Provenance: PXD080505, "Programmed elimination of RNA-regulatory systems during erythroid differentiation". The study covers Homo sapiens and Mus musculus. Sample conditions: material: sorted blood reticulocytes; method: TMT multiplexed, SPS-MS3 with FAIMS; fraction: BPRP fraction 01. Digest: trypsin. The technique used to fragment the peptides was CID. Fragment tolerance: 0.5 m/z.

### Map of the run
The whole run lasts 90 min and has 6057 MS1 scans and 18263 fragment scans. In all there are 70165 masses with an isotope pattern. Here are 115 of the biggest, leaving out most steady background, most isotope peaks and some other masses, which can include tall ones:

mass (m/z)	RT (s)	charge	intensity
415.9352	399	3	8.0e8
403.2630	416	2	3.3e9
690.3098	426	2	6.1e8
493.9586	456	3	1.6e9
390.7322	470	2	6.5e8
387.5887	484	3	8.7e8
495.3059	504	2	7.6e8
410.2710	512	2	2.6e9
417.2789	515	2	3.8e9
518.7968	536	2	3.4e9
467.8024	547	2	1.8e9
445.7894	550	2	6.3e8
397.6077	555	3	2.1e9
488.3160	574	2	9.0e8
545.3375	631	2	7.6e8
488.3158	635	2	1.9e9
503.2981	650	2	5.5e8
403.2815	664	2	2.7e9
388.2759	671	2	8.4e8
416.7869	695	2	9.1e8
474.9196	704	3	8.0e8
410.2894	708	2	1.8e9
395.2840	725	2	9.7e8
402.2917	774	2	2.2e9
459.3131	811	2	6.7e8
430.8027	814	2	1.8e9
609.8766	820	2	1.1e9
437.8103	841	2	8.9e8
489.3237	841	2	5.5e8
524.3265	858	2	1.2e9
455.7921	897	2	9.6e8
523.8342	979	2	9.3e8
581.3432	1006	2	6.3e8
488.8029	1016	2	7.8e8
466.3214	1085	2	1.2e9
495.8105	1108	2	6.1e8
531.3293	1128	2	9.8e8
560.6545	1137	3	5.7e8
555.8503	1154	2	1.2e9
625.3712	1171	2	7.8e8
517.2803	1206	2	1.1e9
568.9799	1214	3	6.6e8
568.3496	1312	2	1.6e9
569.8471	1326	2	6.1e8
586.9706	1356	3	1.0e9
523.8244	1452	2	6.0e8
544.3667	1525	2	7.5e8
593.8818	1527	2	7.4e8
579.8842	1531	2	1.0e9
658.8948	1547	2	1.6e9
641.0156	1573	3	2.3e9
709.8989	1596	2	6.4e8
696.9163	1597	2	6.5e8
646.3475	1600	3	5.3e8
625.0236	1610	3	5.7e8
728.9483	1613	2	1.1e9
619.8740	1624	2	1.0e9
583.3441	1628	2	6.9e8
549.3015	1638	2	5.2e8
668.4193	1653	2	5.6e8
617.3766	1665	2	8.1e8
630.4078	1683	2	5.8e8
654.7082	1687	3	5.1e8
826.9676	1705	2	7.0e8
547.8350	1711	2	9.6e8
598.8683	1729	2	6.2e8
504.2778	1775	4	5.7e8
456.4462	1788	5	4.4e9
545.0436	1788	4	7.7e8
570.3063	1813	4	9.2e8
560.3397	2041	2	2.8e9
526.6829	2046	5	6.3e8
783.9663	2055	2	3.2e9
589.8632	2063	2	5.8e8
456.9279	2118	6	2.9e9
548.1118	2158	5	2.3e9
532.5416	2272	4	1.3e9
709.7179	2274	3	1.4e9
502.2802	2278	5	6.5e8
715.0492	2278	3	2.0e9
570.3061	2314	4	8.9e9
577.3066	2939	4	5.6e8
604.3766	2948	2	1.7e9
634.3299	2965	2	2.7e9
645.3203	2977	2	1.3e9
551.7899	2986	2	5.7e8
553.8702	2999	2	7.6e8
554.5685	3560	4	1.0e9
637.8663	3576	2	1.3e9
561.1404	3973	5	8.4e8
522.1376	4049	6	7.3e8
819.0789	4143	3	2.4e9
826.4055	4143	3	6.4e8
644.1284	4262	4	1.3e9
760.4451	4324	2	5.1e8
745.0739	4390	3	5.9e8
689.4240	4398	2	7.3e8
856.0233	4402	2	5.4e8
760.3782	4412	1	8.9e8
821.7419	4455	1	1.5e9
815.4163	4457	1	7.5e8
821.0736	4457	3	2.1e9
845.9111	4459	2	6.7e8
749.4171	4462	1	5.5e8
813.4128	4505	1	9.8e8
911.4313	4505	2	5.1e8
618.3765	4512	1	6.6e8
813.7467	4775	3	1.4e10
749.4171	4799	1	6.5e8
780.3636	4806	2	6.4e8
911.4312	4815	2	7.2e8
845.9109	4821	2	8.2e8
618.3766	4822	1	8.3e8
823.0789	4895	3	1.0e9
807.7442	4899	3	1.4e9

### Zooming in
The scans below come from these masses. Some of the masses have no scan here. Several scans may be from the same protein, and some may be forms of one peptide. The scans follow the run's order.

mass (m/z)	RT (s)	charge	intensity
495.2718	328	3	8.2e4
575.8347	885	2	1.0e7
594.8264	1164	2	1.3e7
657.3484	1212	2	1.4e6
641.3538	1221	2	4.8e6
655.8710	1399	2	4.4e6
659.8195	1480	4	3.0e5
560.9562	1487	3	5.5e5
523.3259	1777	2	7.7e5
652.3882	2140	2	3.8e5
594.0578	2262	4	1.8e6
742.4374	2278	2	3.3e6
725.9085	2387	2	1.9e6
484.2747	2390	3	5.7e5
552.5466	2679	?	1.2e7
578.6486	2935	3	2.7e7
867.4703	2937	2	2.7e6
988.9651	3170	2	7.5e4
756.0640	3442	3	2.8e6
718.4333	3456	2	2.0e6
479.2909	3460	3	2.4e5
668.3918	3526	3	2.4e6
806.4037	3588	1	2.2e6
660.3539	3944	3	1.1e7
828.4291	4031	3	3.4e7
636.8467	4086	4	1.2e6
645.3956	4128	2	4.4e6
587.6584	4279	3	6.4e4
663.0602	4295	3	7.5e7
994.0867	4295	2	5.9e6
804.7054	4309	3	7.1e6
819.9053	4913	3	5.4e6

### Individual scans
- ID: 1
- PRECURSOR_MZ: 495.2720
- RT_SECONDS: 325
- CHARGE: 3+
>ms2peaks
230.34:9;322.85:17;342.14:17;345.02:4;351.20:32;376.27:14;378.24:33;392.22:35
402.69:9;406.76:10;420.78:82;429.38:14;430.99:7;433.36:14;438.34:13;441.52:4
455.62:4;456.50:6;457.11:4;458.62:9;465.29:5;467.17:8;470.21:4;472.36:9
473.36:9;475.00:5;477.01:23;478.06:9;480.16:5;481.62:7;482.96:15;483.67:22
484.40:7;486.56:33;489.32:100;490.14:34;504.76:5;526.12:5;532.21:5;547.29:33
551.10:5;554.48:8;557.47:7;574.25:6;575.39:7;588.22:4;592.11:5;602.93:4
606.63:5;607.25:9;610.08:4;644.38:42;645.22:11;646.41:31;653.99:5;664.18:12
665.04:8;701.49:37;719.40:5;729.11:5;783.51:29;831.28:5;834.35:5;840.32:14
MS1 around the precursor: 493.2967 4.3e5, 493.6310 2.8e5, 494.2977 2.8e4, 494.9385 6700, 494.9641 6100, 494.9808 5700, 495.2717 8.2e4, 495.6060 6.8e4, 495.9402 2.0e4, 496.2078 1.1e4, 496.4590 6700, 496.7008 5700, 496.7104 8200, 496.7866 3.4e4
Putative IDs:
  (tmt)-SQSGGHGPGGGK(tmt) 99%
Protein: 26S proteasome regulatory subunit 4 (Psmc1, P62192)
Peak identities:
y5²⁺	322.85
y6²⁺	351.20
y1	376.27
b6²⁺	392.22
b7²⁺	420.78
y2	433.36
y3-H2O	472.36
y9²⁺	477.01
precursor-H2O³⁺	489.32
b3	532.21
y4	547.29
y5	644.38
y5+i	645.22
b5	646.41
y6	701.49
b6	783.51
b7	840.32

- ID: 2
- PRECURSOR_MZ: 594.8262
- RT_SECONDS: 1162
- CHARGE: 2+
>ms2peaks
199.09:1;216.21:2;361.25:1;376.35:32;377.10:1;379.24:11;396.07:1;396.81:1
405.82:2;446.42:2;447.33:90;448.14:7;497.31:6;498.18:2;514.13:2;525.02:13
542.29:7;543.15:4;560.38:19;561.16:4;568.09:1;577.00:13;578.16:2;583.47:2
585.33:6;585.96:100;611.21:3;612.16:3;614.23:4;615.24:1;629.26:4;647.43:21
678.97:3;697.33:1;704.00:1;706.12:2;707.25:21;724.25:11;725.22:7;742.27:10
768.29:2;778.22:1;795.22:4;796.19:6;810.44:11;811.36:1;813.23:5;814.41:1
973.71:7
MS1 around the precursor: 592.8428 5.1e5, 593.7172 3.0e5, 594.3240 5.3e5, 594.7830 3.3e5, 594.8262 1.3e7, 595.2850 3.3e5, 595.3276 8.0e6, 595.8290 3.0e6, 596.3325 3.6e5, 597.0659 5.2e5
Putative IDs:
  QSYYSIAK(tmt) 99%
Protein: Cullin-associated NEDD8-dissociated protein 1 (Cand1, Q6ZQ38)
Peak identities:
b2	216.21
y1	376.35
b3	379.24
y2	447.33
y2+i	448.14
b4-NH3	525.02
y3	560.38
precursor-H2O²⁺	585.96
b5-H2O	611.21
b5	629.26
y4	647.43
b6-H2O	724.25
b6	742.27
b7-H2O	795.22
y5	810.44
y5+i	811.36
b7	813.23
b7+i	814.41
y6	973.71

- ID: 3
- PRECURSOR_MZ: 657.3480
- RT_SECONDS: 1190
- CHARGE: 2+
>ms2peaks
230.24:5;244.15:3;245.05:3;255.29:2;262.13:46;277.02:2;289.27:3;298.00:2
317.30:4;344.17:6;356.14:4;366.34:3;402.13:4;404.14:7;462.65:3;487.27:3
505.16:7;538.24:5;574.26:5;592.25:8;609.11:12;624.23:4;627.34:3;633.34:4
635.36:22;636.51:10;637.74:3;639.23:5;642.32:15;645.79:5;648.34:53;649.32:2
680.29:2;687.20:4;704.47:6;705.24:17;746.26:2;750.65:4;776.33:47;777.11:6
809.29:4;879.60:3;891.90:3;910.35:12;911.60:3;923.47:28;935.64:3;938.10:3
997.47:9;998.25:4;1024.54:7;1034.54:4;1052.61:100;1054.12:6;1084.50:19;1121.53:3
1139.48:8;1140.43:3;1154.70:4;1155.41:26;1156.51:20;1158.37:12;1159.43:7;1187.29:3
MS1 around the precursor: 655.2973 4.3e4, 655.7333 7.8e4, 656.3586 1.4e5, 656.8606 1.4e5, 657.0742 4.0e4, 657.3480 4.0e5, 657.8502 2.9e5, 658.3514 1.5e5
Putative IDs:
  (tmt)-SSTSLAFESR 99%
Protein: Cytospin-B (Specc1, Q5SXY1)
Peak identities:
y2-H2O	244.15
y2	262.13
a1	289.27
b2	404.14
b3-H2O	487.27
b3	505.16
y4	538.24
b4-H2O	574.26
b4	592.25
y5	609.11
precursor-H2O²⁺	648.34
b5 or y6-NH3	705.24
b6	776.33
y7	809.29
y8	910.35
b7	923.47
y9	997.47
b8-H2O	1034.54
b8	1052.61
b9-H2O	1121.53
b9	1139.48
b9+i	1140.43

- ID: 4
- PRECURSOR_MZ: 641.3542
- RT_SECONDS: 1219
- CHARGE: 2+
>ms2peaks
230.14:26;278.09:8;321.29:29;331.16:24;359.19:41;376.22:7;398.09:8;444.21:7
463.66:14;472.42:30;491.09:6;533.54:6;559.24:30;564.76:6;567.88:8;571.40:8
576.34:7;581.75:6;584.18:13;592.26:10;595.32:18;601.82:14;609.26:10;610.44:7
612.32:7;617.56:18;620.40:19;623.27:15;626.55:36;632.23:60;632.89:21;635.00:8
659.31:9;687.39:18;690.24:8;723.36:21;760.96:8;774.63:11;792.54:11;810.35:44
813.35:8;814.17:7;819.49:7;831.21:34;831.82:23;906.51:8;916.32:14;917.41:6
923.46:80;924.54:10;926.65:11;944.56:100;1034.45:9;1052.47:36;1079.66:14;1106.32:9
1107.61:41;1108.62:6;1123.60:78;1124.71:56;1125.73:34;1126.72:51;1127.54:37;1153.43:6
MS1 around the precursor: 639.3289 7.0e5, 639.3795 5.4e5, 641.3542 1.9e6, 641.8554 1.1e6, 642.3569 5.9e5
Putative IDs:
  (tmt)-ELSQSGLYR 99%
Protein: LIM and senescent cell antigen-like-containing domain protein (Lims1, A0A5F8MPJ3)
Peak identities:
a1	331.16
b1	359.19
a2	444.21
b2	472.42
b3	559.24
y5	595.32
precursor-H2O²⁺	632.23
b4	687.39
y6	723.36
y7	810.35
b6-H2O	813.35
y8-NH3	906.51
y8	923.46
y8+i	924.54
b7	944.56
b8	1107.61
b8+i	1108.62

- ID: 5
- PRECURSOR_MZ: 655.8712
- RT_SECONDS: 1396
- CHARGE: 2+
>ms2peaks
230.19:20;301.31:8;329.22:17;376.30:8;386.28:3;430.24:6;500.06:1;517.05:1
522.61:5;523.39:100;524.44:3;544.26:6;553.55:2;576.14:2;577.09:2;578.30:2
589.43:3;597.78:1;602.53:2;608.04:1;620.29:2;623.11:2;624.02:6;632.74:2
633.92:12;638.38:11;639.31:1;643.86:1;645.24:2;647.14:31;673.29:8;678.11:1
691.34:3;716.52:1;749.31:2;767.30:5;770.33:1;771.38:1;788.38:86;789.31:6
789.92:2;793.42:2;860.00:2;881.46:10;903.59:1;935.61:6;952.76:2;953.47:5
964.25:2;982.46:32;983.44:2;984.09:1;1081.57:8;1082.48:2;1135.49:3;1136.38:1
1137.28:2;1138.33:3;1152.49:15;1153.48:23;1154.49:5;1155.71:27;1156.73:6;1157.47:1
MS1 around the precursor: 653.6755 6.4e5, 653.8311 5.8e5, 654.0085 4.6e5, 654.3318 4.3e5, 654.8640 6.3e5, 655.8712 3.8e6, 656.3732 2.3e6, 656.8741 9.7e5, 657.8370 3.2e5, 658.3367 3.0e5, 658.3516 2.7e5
Putative IDs:
  (tmt)-VTNEDFK(tmt) 99%
Protein: 26S proteasome regulatory subunit 4 (Psmc1, P62192)
Peak identities:
a1	301.31
b1	329.22
y1	376.30
b2	430.24
y2	523.39
y2+i	524.44
b3	544.26
y3-H2O	620.29
y3	638.38
y3+i	639.31
precursor-H2O²⁺	647.14
b4	673.29
y4-H2O	749.31
y4	767.30
b5	788.38
b5+i	789.31
y5	881.46
b6	935.61
y6	982.46
y6+i	983.44

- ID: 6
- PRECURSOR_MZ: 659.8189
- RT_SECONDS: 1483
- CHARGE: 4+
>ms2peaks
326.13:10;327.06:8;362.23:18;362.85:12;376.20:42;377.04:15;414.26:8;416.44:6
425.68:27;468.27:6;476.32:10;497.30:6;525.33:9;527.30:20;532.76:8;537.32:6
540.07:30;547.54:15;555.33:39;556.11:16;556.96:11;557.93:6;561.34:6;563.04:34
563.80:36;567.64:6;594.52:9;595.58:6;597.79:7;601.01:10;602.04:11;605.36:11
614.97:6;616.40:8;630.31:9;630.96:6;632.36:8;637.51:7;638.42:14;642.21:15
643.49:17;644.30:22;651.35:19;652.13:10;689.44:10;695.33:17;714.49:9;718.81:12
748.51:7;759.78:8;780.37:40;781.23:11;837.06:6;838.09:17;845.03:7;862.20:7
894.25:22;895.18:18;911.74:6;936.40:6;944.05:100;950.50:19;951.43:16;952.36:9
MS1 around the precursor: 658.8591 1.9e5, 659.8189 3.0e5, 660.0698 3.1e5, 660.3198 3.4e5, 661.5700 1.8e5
Putative IDs:
  (tmt)-TSHPVVIDMPEHNPGQM(ox)GGTMR 60%
  (tmt)-TSHPVVIDMPEHNPGQMGGTM(ox)R 35%
Protein: CTP synthase 1 (Ctps1, P70698)
Peak identities for the leading candidate:
b5²⁺	376.20
a3	527.30
y10²⁺	532.76
b3-H2O	537.32
b8²⁺	540.07
b3	555.33
b13³⁺	563.04
b9²⁺	605.36
y13²⁺	714.49
y16²⁺	894.25
y9	950.50

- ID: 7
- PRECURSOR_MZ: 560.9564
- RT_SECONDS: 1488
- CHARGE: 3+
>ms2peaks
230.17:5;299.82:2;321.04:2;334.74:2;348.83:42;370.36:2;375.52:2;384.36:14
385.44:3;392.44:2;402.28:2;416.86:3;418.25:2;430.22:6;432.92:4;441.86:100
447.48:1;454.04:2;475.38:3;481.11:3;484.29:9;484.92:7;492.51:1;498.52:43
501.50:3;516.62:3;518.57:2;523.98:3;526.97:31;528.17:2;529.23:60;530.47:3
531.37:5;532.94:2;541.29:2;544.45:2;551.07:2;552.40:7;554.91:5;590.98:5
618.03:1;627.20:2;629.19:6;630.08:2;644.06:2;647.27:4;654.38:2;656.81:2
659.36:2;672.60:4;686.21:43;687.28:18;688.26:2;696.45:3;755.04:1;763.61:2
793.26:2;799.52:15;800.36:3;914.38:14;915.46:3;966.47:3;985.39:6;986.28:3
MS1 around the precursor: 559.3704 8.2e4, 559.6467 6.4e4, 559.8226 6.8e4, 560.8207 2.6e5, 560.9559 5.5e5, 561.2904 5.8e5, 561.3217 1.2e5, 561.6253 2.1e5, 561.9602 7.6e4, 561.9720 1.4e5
Putative IDs:
  (tmt)-SLEHADLGAGYYR 99%
Protein: Signal-induced proliferation-associated protein 1 (Sipa1, P46062)
Peak identities:
b4²⁺	348.83
b5²⁺	384.36
b2	430.22
b6²⁺	441.86
y9-H2O²⁺ or y3-NH3	484.29
b7²⁺	498.52
b8²⁺	526.97
a3	531.37
b10²⁺	590.98
y5	629.19
y5+i	630.08
y6	686.21
y6+i	687.28
b4	696.45
y7	799.52
y7+i	800.36
y8	914.38
y8+i	915.46
y9	985.39
y9+i	986.28

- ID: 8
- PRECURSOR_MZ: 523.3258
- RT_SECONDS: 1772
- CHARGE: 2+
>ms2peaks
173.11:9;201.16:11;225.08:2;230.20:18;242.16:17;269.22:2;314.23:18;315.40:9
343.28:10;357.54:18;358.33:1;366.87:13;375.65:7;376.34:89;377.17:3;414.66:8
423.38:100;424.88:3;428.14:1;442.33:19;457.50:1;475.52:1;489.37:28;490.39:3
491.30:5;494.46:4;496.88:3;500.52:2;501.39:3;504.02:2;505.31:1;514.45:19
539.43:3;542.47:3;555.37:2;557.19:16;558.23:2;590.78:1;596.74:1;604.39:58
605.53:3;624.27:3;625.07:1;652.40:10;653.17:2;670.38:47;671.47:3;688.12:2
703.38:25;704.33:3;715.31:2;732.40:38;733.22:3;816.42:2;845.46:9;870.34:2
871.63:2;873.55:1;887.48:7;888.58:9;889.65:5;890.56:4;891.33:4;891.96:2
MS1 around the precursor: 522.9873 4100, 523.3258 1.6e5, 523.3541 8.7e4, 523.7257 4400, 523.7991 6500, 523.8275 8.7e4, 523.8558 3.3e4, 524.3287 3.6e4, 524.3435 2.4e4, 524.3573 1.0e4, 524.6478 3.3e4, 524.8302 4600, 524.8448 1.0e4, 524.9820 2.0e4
Putative IDs:
  SIIQDLK(tmt) 95%
Protein: Ubiquitin carboxyl-terminal hydrolase 24 (Usp24, B1AY13) (or a close relative)
Peak identities:
a2	173.11
b2	201.16
b3	314.23
y4²⁺	366.87
y1	376.34
y1+i	377.17
y5²⁺	423.38
b4	442.33
y2	489.37
y2+i	490.39
precursor-H2O²⁺	514.45
b5-H2O	539.43
b5	557.19
b5+i	558.23
y3	604.39
y3+i	605.53
b6-H2O	652.40
b6	670.38
b6+i	671.47
y4	732.40
y4+i	733.22
y5	845.46

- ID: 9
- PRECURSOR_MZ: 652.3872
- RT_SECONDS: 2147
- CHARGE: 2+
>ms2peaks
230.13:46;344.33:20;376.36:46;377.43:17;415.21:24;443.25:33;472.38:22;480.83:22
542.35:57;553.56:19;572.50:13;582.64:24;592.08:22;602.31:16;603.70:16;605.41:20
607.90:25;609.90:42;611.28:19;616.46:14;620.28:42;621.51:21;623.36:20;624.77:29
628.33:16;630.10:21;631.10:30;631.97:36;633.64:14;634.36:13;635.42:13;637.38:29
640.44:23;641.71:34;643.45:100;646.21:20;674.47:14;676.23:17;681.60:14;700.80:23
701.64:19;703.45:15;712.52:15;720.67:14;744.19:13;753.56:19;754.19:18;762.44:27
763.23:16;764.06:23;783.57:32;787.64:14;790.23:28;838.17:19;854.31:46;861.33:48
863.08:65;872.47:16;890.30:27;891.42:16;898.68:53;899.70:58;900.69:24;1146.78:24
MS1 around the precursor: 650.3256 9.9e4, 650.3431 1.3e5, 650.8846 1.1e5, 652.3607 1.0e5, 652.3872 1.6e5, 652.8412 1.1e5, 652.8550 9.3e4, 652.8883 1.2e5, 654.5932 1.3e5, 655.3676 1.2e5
Putative IDs:
  (tmt)-NVVLGAAQFR 95%
Protein: DENN domain-containing protein 4B (Dennd4b, Q3U1Y4)
Peak identities:
b1	344.33
a2	415.21
b2	443.25
y9²⁺	480.83
b3	542.35
b4-H2O	637.38
precursor-H2O²⁺	643.45
b5	712.52
y7	762.44
b6	783.57
b7	854.31
y8	861.33

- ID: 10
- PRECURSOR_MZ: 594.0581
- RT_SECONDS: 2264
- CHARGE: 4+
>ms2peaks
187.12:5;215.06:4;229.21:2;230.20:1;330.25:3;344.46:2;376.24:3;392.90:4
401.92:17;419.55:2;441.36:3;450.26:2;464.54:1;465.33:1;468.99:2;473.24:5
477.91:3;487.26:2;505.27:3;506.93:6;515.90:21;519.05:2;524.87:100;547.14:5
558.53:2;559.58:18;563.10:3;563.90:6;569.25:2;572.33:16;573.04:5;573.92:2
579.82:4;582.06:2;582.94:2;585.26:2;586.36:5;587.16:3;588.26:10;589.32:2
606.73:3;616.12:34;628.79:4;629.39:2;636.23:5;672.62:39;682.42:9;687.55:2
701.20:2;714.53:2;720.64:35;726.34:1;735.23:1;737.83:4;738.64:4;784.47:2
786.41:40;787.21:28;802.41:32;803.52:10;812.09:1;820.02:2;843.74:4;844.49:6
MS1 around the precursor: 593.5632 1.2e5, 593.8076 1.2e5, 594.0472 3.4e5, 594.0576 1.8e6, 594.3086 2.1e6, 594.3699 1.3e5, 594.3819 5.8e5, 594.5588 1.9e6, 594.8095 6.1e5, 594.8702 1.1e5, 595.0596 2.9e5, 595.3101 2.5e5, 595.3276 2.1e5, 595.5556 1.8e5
Putative IDs:
  TLDK(tmt)DPMLLSGTHVMEGSGR 99%
Protein: Plasma membrane calcium-transporting ATPase 4 (Atp2b4, Q6Q477)
Peak identities:
a2	187.12
b3	330.25
y4	376.24
b5²⁺	401.92
y5	505.27
y10²⁺ or b7²⁺	515.90
y15³⁺	524.87
y11²⁺	559.58
b8²⁺	572.33
y12²⁺	616.12
y6	636.23
b10²⁺ or y13²⁺	672.62
y17³⁺	682.42
y18³⁺	720.64
y14²⁺	737.83
y15²⁺	786.41
b5	802.41
b5+i	803.52
b13²⁺	820.02

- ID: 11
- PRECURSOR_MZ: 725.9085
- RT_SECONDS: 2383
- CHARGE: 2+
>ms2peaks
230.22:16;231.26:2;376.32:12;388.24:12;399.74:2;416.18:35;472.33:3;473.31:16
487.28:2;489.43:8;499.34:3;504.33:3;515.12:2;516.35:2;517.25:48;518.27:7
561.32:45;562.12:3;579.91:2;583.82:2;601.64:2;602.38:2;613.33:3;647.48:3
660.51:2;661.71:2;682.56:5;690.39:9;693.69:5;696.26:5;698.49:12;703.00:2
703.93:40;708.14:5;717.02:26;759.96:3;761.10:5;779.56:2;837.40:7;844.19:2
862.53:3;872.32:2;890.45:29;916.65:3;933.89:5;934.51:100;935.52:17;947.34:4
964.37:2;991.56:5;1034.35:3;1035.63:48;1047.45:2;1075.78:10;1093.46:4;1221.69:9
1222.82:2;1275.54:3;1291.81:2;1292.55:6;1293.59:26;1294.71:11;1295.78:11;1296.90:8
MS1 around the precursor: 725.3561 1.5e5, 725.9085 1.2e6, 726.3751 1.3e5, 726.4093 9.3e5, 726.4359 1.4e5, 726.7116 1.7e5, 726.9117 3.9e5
Putative IDs:
  (tmt)-WTPFEGQK(tmt) 99%
Protein: Multifunctional protein CAD (Cad, B2RQC6)
Peak identities:
y1	376.32
a1	388.24
b1	416.18
y2-NH3	487.28
a2	489.43
b2-H2O	499.34
y2	504.33
b2	517.25
y3	561.32
y3+i	562.12
y4	690.39
precursor-H2O²⁺	717.02
y5	837.40
a5	862.53
b5	890.45
y6	934.51
y6+i	935.52
b6	947.34
y7	1035.63

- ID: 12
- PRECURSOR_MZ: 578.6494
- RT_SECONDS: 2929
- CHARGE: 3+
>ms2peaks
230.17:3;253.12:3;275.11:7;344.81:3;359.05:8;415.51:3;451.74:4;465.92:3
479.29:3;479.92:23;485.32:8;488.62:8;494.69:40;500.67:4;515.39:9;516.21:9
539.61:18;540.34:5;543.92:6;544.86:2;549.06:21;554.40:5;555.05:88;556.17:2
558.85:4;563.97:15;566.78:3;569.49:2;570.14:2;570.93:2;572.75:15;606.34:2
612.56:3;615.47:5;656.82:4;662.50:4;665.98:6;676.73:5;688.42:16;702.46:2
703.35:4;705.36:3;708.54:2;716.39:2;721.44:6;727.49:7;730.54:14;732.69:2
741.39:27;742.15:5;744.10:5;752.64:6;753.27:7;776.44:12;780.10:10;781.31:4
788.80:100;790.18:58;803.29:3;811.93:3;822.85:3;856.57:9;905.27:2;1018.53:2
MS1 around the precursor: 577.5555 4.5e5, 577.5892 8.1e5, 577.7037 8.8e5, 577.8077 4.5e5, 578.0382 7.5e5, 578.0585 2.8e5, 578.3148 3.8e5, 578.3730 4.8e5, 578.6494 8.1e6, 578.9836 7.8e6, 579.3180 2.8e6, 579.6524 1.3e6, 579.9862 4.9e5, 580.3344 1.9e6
Putative IDs:
  (tmt)-EK(tmt)LEASITEYA, carrying a sodium ion in place of a proton (+21.982 Da) at an undetermined site 90%
Protein: Thioredoxin (Txn, P10639)
Peak identities:
y2	253.12
b4²⁺	479.92
b5²⁺	515.39
b6²⁺	558.85
precursor-H2O³⁺	572.75
b7²⁺	615.47
b8²⁺	665.98
y10²⁺ or a2	688.42
y6	705.36
b2	716.39
b9²⁺	741.39
y7	776.44
y8	905.27
y9	1018.53

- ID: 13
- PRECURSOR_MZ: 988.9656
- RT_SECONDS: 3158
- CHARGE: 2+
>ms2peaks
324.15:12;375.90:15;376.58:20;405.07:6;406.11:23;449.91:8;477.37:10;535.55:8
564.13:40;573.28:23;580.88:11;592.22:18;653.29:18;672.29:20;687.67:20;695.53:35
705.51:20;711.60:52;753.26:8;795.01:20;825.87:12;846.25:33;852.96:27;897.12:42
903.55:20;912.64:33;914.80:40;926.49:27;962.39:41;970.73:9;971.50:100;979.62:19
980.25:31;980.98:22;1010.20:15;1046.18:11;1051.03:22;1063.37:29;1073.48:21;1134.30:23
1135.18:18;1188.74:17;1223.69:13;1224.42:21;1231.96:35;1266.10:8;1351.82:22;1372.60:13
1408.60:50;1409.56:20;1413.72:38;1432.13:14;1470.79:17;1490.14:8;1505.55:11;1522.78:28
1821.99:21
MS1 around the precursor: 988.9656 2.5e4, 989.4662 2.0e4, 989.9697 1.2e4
Putative IDs: not identified

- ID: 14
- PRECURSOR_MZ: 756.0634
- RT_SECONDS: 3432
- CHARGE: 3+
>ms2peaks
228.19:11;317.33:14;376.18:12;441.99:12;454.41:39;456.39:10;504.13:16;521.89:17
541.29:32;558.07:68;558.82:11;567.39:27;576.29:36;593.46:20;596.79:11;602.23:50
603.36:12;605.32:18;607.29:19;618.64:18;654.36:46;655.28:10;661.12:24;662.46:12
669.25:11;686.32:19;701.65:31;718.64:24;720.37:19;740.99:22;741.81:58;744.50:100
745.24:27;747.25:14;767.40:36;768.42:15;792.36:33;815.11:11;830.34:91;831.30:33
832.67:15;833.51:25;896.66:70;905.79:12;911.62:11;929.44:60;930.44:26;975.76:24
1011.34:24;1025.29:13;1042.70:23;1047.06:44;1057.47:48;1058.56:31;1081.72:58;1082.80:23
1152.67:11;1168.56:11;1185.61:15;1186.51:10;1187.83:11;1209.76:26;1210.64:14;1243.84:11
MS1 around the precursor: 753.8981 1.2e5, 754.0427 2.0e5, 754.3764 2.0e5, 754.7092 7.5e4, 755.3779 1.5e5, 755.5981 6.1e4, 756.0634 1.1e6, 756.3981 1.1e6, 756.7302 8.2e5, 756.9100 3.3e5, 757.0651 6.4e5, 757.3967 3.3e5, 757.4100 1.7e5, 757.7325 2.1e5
Putative IDs:
  (tmt)-AWDVEVQGAGQELSLHAAR 99%
Protein: Aldehyde dehydrogenase family 16 member A1 (Aldh16a1, Q571I9)
Peak identities:
y3	317.33
y4	454.41
y10²⁺	541.29
y5	567.39
b9²⁺	593.46
b3	602.23
b3+i	603.36
y12²⁺	605.32
y6	654.36
y6+i	655.28
y13²⁺	669.25
b11²⁺	686.32
b4	701.65
y7	767.40
y7+i	768.42
b5	830.34
b5+i	831.30
y8	896.66
b6	929.44
b6+i	930.44
b16²⁺	975.76
b17²⁺	1011.34
b7	1057.47
b7+i	1058.56
y10	1081.72
y10+i	1082.80
y11	1152.67
b9	1185.61
b9+i	1186.51
y12	1209.76
y12+i	1210.64

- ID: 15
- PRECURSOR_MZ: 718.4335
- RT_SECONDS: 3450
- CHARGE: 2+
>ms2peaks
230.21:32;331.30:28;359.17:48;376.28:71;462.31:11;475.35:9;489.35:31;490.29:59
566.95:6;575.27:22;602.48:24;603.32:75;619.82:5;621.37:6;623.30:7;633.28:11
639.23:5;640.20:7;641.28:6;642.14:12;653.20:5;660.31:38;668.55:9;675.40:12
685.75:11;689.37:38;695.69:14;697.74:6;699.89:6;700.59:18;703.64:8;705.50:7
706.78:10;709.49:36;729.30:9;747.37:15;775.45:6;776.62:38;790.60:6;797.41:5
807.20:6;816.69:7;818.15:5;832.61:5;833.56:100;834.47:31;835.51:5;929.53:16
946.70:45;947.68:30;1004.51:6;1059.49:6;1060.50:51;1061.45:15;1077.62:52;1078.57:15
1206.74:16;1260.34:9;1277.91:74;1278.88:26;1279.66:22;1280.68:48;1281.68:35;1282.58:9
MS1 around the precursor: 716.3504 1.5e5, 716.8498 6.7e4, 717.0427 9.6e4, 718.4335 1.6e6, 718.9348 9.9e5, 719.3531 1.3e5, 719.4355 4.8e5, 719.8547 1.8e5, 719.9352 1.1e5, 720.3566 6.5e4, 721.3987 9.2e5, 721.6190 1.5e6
Putative IDs:
  (tmt)-EMLGSSLIK(tmt) 99%
Protein: Ubiquitin carboxyl-terminal hydrolase 24 (Usp24, B1AY13)
Peak identities:
a1	331.30
b1	359.17
y1	376.28
a2	462.31
y2	489.35
b2	490.29
a3	575.27
y3	602.48
b3	603.32
b4	660.31
y4	689.37
precursor-H2O²⁺	709.49
b5-H2O	729.30
b5	747.37
y5	776.62
y6	833.56
b7-H2O	929.53
y7	946.70
y7+i	947.68
b8	1060.50
b8+i	1061.45
y8	1077.62
y8+i	1078.57

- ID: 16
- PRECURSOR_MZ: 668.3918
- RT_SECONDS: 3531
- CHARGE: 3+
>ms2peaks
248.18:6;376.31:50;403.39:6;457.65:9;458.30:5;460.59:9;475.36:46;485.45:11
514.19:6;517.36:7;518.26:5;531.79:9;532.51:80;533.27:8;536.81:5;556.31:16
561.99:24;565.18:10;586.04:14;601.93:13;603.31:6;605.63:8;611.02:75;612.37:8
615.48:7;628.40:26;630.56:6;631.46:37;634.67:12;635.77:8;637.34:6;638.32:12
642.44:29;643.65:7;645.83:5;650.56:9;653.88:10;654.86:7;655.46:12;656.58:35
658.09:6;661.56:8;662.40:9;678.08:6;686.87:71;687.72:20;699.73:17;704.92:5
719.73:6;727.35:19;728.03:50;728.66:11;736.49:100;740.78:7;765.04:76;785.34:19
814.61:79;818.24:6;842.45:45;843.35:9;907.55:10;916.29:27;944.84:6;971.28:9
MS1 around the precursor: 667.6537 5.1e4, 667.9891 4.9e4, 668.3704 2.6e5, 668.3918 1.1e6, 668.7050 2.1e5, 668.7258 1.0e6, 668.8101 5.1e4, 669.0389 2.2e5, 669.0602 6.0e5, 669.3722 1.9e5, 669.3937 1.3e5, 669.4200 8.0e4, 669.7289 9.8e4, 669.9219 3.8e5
Putative IDs:
  (tmt)-VEPVGLM(ox)TGSGVVGVK(tmt) 90%
Protein: Multifunctional protein CAD (Cad, B2RQC6)
Peak identities:
y1	376.31
y2	475.36
y3	532.51
b8²⁺	536.81
b9-H2O²⁺	556.31
b11-H2O²⁺	628.40
y4	631.46
b12-H2O²⁺	678.08
b12²⁺	686.87
b13²⁺	736.49
b14²⁺	765.04
b15²⁺	814.61

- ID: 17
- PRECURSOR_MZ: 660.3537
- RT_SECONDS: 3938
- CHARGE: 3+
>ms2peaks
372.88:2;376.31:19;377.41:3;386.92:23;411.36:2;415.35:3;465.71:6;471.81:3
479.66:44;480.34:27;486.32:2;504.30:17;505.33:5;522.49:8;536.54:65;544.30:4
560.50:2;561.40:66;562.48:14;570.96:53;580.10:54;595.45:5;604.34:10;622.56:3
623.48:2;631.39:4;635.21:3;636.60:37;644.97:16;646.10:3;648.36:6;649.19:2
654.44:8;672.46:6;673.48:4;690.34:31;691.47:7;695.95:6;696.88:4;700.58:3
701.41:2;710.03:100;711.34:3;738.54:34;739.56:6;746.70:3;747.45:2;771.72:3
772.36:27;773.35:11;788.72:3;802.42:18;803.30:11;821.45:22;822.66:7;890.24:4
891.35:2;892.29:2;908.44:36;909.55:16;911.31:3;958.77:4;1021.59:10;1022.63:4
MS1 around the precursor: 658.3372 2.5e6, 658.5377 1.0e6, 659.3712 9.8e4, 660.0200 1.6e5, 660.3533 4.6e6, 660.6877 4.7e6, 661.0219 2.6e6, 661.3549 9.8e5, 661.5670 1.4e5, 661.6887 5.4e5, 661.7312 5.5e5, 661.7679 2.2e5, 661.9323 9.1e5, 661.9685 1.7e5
Putative IDs:
  (tmt)-YLEHWLSMEGQK(tmt) 99%
Protein: Phosphoenolpyruvate carboxykinase [GTP], mitochondrial (Pck2, Q8BH04)
Peak identities:
y1	376.31
y1+i	377.41
b4²⁺	386.92
b5²⁺	479.66
y2	504.30
y2+i	505.33
b6²⁺	536.54
y3-NH3	544.30
y3	561.40
y3+i	562.48
b7-H2O²⁺	570.96
b7²⁺	580.10
y8²⁺	604.34
precursor-H2O³⁺	654.44
y4	690.34
y4+i	691.47
b9²⁺	710.03
b10²⁺	738.54
b4	772.36
b4+i	773.35
b11²⁺	802.42
y5	821.45
y6	908.44
y6+i	909.55
y7	1021.59
y7+i	1022.63

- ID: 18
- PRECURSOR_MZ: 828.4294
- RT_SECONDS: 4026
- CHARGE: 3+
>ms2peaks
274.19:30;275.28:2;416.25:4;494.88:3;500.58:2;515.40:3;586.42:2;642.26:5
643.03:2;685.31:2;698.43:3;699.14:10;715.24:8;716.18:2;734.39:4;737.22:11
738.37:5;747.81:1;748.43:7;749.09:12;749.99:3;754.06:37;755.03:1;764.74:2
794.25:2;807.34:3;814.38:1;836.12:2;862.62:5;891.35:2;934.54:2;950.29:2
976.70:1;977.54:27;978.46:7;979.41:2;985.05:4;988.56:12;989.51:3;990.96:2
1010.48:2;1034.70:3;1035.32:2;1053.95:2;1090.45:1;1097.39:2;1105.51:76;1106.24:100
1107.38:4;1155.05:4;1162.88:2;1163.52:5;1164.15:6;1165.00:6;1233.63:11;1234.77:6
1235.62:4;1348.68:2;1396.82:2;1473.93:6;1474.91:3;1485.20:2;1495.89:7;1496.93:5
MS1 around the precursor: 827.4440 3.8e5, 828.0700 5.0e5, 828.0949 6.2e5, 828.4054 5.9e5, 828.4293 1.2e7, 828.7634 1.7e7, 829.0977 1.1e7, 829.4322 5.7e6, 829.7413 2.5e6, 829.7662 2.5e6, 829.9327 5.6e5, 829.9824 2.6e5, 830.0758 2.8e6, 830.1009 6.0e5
Putative IDs: unidentified

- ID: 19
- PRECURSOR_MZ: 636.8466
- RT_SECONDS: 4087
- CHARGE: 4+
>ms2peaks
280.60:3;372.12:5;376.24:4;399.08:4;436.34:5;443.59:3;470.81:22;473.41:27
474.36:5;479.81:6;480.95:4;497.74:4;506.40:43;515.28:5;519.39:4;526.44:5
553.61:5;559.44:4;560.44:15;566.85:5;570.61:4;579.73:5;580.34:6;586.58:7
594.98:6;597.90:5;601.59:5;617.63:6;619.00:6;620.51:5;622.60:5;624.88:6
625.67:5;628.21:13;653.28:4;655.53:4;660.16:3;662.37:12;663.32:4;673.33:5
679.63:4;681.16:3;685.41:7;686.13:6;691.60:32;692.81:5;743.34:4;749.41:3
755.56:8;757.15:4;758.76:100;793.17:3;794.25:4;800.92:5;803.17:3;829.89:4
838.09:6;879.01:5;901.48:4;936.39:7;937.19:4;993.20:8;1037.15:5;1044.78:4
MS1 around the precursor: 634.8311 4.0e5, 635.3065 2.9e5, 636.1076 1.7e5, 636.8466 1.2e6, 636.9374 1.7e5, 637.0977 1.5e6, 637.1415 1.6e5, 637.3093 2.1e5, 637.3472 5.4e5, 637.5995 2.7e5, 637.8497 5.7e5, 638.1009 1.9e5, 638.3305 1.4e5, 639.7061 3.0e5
Putative IDs:
  (tmt)-AAENGAQSAPLPLEGVDISPK(tmt) and a sodium ion in place of a proton (+21.982 Da), position not fixed by the fragments 90%
Protein: Peptidyl-prolyl cis-trans isomerase FKBP4 (Fkbp4, P30416)
Peak identities:
y1	376.24
b8-H2O²⁺	470.81
y2	473.41
y2+i	474.36
y3	560.44
y4	673.33
b6	743.34
y12²⁺	758.76

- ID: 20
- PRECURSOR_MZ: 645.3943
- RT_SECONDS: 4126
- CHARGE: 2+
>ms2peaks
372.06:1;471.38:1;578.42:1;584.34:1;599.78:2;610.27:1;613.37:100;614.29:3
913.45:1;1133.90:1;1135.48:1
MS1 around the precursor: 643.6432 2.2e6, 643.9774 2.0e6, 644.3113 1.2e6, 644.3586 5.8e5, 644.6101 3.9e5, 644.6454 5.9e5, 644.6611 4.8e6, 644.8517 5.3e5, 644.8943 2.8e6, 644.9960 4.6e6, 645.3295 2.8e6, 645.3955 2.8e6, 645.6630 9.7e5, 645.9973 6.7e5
Putative IDs:
  (tmt)-M(ox)ALLATVLGR 60%
Protein: Multifunctional protein CAD (Cad, B2RQC6), if the peptide is right
Peak identities: -

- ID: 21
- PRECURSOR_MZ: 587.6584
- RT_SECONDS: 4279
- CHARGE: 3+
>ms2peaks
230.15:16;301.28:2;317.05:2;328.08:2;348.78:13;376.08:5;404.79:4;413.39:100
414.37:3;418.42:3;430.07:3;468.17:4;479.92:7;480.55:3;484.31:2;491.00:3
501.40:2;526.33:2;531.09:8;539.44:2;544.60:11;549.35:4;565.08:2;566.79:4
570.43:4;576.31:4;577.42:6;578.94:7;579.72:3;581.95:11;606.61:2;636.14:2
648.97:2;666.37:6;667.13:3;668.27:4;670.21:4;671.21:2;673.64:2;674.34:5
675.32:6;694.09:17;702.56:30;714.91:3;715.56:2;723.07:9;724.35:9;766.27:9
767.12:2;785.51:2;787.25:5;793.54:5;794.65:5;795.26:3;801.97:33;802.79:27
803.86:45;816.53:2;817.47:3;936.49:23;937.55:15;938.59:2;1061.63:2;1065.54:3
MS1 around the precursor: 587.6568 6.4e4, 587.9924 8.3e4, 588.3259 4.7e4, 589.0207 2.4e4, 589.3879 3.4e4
Putative IDs:
  (tmt)-SLFFPDEAINK(tmt) + a sodium ion in place of a proton (+21.982 Da) (site open) 90%
Protein: Glutamate--cysteine ligase catalytic subunit (Gclc, P97494)
Peak identities:
b1	317.05
y1	376.08
y5²⁺	413.39
b2	430.07
b7²⁺	544.60
a3	549.35
b3	577.42
precursor-H2O³⁺	581.95
y9²⁺	666.37
y4	674.34
y10²⁺	723.07
b4	724.35
b6	936.49
b6+i	937.55

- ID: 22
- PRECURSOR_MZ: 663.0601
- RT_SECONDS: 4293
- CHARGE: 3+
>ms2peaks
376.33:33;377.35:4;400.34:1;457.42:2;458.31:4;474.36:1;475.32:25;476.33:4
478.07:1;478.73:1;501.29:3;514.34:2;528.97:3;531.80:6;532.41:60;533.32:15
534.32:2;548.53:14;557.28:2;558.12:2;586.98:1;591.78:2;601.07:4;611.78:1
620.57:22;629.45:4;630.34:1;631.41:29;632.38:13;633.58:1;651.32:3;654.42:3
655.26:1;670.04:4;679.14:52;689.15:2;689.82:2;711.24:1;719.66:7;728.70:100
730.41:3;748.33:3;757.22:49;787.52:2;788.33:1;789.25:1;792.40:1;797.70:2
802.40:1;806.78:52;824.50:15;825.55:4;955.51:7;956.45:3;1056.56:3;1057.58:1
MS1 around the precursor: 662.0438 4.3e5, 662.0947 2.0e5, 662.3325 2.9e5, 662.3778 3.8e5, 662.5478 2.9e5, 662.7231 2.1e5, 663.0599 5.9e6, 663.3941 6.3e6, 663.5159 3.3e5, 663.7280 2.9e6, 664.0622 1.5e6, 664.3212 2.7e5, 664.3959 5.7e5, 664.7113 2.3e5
Against scan 16, the neutral mass is about 16.00 Da lighter. Recurring here: scan 16's y1, y2, y3 and y4. Shifted by that mass, divided by the ion's charge: that scan's b8²⁺ to 528.97, b12²⁺ to 679.14, b13²⁺ to 728.70, b14²⁺ to 757.22, b15²⁺ to 806.78.
Putative IDs:
  (tmt)-VEPVGLMTGSGVVGVK(tmt) 99%
Protein: Multifunctional protein CAD (Cad, B2RQC6)
Peak identities:
y1	376.33
y1+i	377.35
y2	475.32
y2+i	476.33
y3-H2O	514.34
b8²⁺	528.97
y3	532.41
y3+i	533.32
b9-H2O²⁺	548.53
b10-H2O²⁺	591.78
b10²⁺	601.07
b11-H2O²⁺	620.57
b11²⁺	629.45
y4	631.41
y4+i	632.38
b4	654.42
b4+i	655.26
b12-H2O²⁺	670.04
b12²⁺	679.14
b13²⁺	728.70
y5	730.41
b14²⁺	757.22
y6	787.52
y6+i	788.33
b15²⁺	806.78
b6	824.50
b6+i	825.55
b7	955.51
b7+i	956.45
b8	1056.56
b8+i	1057.58

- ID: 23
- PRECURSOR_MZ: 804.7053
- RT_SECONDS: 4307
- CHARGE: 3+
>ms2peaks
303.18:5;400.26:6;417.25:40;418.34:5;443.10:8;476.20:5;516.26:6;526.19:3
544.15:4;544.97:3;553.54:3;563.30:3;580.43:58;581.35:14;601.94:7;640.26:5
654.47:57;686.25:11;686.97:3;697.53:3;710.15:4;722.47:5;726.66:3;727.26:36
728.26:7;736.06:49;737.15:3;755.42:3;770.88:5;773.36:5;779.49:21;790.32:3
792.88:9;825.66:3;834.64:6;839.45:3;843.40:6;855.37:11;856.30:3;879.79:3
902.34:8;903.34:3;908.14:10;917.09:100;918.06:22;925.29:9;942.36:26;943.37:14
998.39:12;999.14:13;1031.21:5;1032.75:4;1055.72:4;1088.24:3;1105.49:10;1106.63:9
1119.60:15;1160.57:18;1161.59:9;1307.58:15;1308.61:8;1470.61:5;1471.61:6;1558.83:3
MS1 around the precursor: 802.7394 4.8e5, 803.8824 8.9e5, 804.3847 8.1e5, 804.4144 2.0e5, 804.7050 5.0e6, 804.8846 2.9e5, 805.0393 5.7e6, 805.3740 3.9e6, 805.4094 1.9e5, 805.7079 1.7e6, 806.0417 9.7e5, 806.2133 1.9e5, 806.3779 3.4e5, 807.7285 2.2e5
Putative IDs:
  (tmt)-MDPLSEEEFYSQFYNQR 99%
Protein: DNA dC->dU-editing enzyme APOBEC-3 (Apobec3, Q99J72)
Peak identities:
y2	303.18
y3-NH3	400.26
y3	417.25
y3+i	418.34
b2	476.20
y8²⁺	553.54
y4-NH3	563.30
y4	580.43
y4+i	581.35
b9²⁺	654.47
b4	686.25
y5	727.26
y5+i	728.26
b10²⁺	736.06
b5-H2O	755.42
b5	773.36
b11²⁺	779.49
b12²⁺	843.40
y6	855.37
y6+i	856.30
b6	902.34
b6+i	903.34
b13-H2O²⁺	908.14
b13²⁺	917.09
y7-NH3	925.29
y7	942.36
y7+i	943.37
b14²⁺	998.39
b15²⁺	1055.72
y8	1105.49
b16²⁺	1119.60
b8	1160.57
b8+i	1161.59
b9	1307.58
b9+i	1308.61
b10	1470.61

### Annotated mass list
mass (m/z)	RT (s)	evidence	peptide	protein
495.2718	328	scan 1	(tmt)-SQSGGHGPGGGK(tmt)	Psmc1
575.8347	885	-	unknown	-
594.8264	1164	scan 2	QSYYSIAK(tmt)	Cand1
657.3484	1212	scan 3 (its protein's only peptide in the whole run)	(tmt)-SSTSLAFESR	Specc1 (rests on one peptide)
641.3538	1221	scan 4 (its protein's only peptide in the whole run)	(tmt)-ELSQSGLYR	Lims1 (rests on one peptide)
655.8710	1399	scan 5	(tmt)-VTNEDFK(tmt)	Psmc1
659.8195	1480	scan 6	(tmt)-TSHPVVIDMPEHNPGQM(ox)GGTMR (site uncertain)	Ctps1
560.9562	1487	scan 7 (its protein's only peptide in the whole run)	(tmt)-SLEHADLGAGYYR	Sipa1 (rests on one peptide)
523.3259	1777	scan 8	SIIQDLK(tmt)	Usp24 (or a close relative)
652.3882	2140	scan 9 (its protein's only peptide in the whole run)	(tmt)-NVVLGAAQFR	Dennd4b (rests on one peptide)
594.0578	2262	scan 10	TLDK(tmt)DPMLLSGTHVMEGSGR	Atp2b4
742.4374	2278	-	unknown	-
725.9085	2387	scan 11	(tmt)-WTPFEGQK(tmt)	Cad
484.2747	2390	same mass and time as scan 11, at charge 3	(tmt)-WTPFEGQK(tmt)	Cad
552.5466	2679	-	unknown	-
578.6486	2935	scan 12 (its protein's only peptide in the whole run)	(tmt)-EK(tmt)LEASITEYA with a sodium ion in place of a proton (+21.982 Da); the site is not settled	Txn (rests on one peptide)
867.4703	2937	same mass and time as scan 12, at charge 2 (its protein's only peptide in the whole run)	(tmt)-EK(tmt)LEASITEYA plus a sodium ion in place of a proton (+21.982 Da), site not determined	Txn (rests on one peptide)
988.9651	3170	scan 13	unknown	-
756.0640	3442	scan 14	(tmt)-AWDVEVQGAGQELSLHAAR	Aldh16a1
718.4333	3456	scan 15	(tmt)-EMLGSSLIK(tmt)	Usp24
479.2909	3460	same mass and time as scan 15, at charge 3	(tmt)-EMLGSSLIK(tmt)	Usp24
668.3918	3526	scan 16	(tmt)-VEPVGLM(ox)TGSGVVGVK(tmt)	Cad
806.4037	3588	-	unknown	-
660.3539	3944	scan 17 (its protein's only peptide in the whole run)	(tmt)-YLEHWLSMEGQK(tmt)	Pck2 (rests on one peptide)
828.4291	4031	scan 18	unknown	-
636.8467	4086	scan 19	(tmt)-AAENGAQSAPLPLEGVDISPK(tmt) with a sodium ion in place of a proton (+21.982 Da) (unlocalised)	Fkbp4
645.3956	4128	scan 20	(tmt)-M(ox)ALLATVLGR (uncertain)	Cad, if the peptide is right
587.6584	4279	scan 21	(tmt)-SLFFPDEAINK(tmt) plus a sodium ion in place of a proton (+21.982 Da), site not determined	Gclc
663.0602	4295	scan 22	(tmt)-VEPVGLMTGSGVVGVK(tmt)	Cad
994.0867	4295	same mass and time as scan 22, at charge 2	(tmt)-VEPVGLMTGSGVVGVK(tmt)	Cad
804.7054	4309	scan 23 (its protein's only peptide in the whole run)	(tmt)-MDPLSEEEFYSQFYNQR	Apobec3 (rests on one peptide)
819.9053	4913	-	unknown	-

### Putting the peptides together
- Scans 1 and 5: 2 peptides of 26S proteasome regulatory subunit 4 (Psmc1, P62192). These scans cover residues 4-15 and 414-420 of its 440 residues.
- Scans 8 and 15: 2 peptides of Ubiquitin carboxyl-terminal hydrolase 24 (Usp24, B1AY13). These scans cover residues 654-660 and 1582-1590 of its 2617 residues. 1 of the peptides could also come from a close relative.
- Scans 11, 16 and 22: 2 peptides of Multifunctional protein CAD (Cad, B2RQC6). These scans cover residues 1247-1262 and 1771-1778 of its 2225 residues. Scan 20 may belong here too.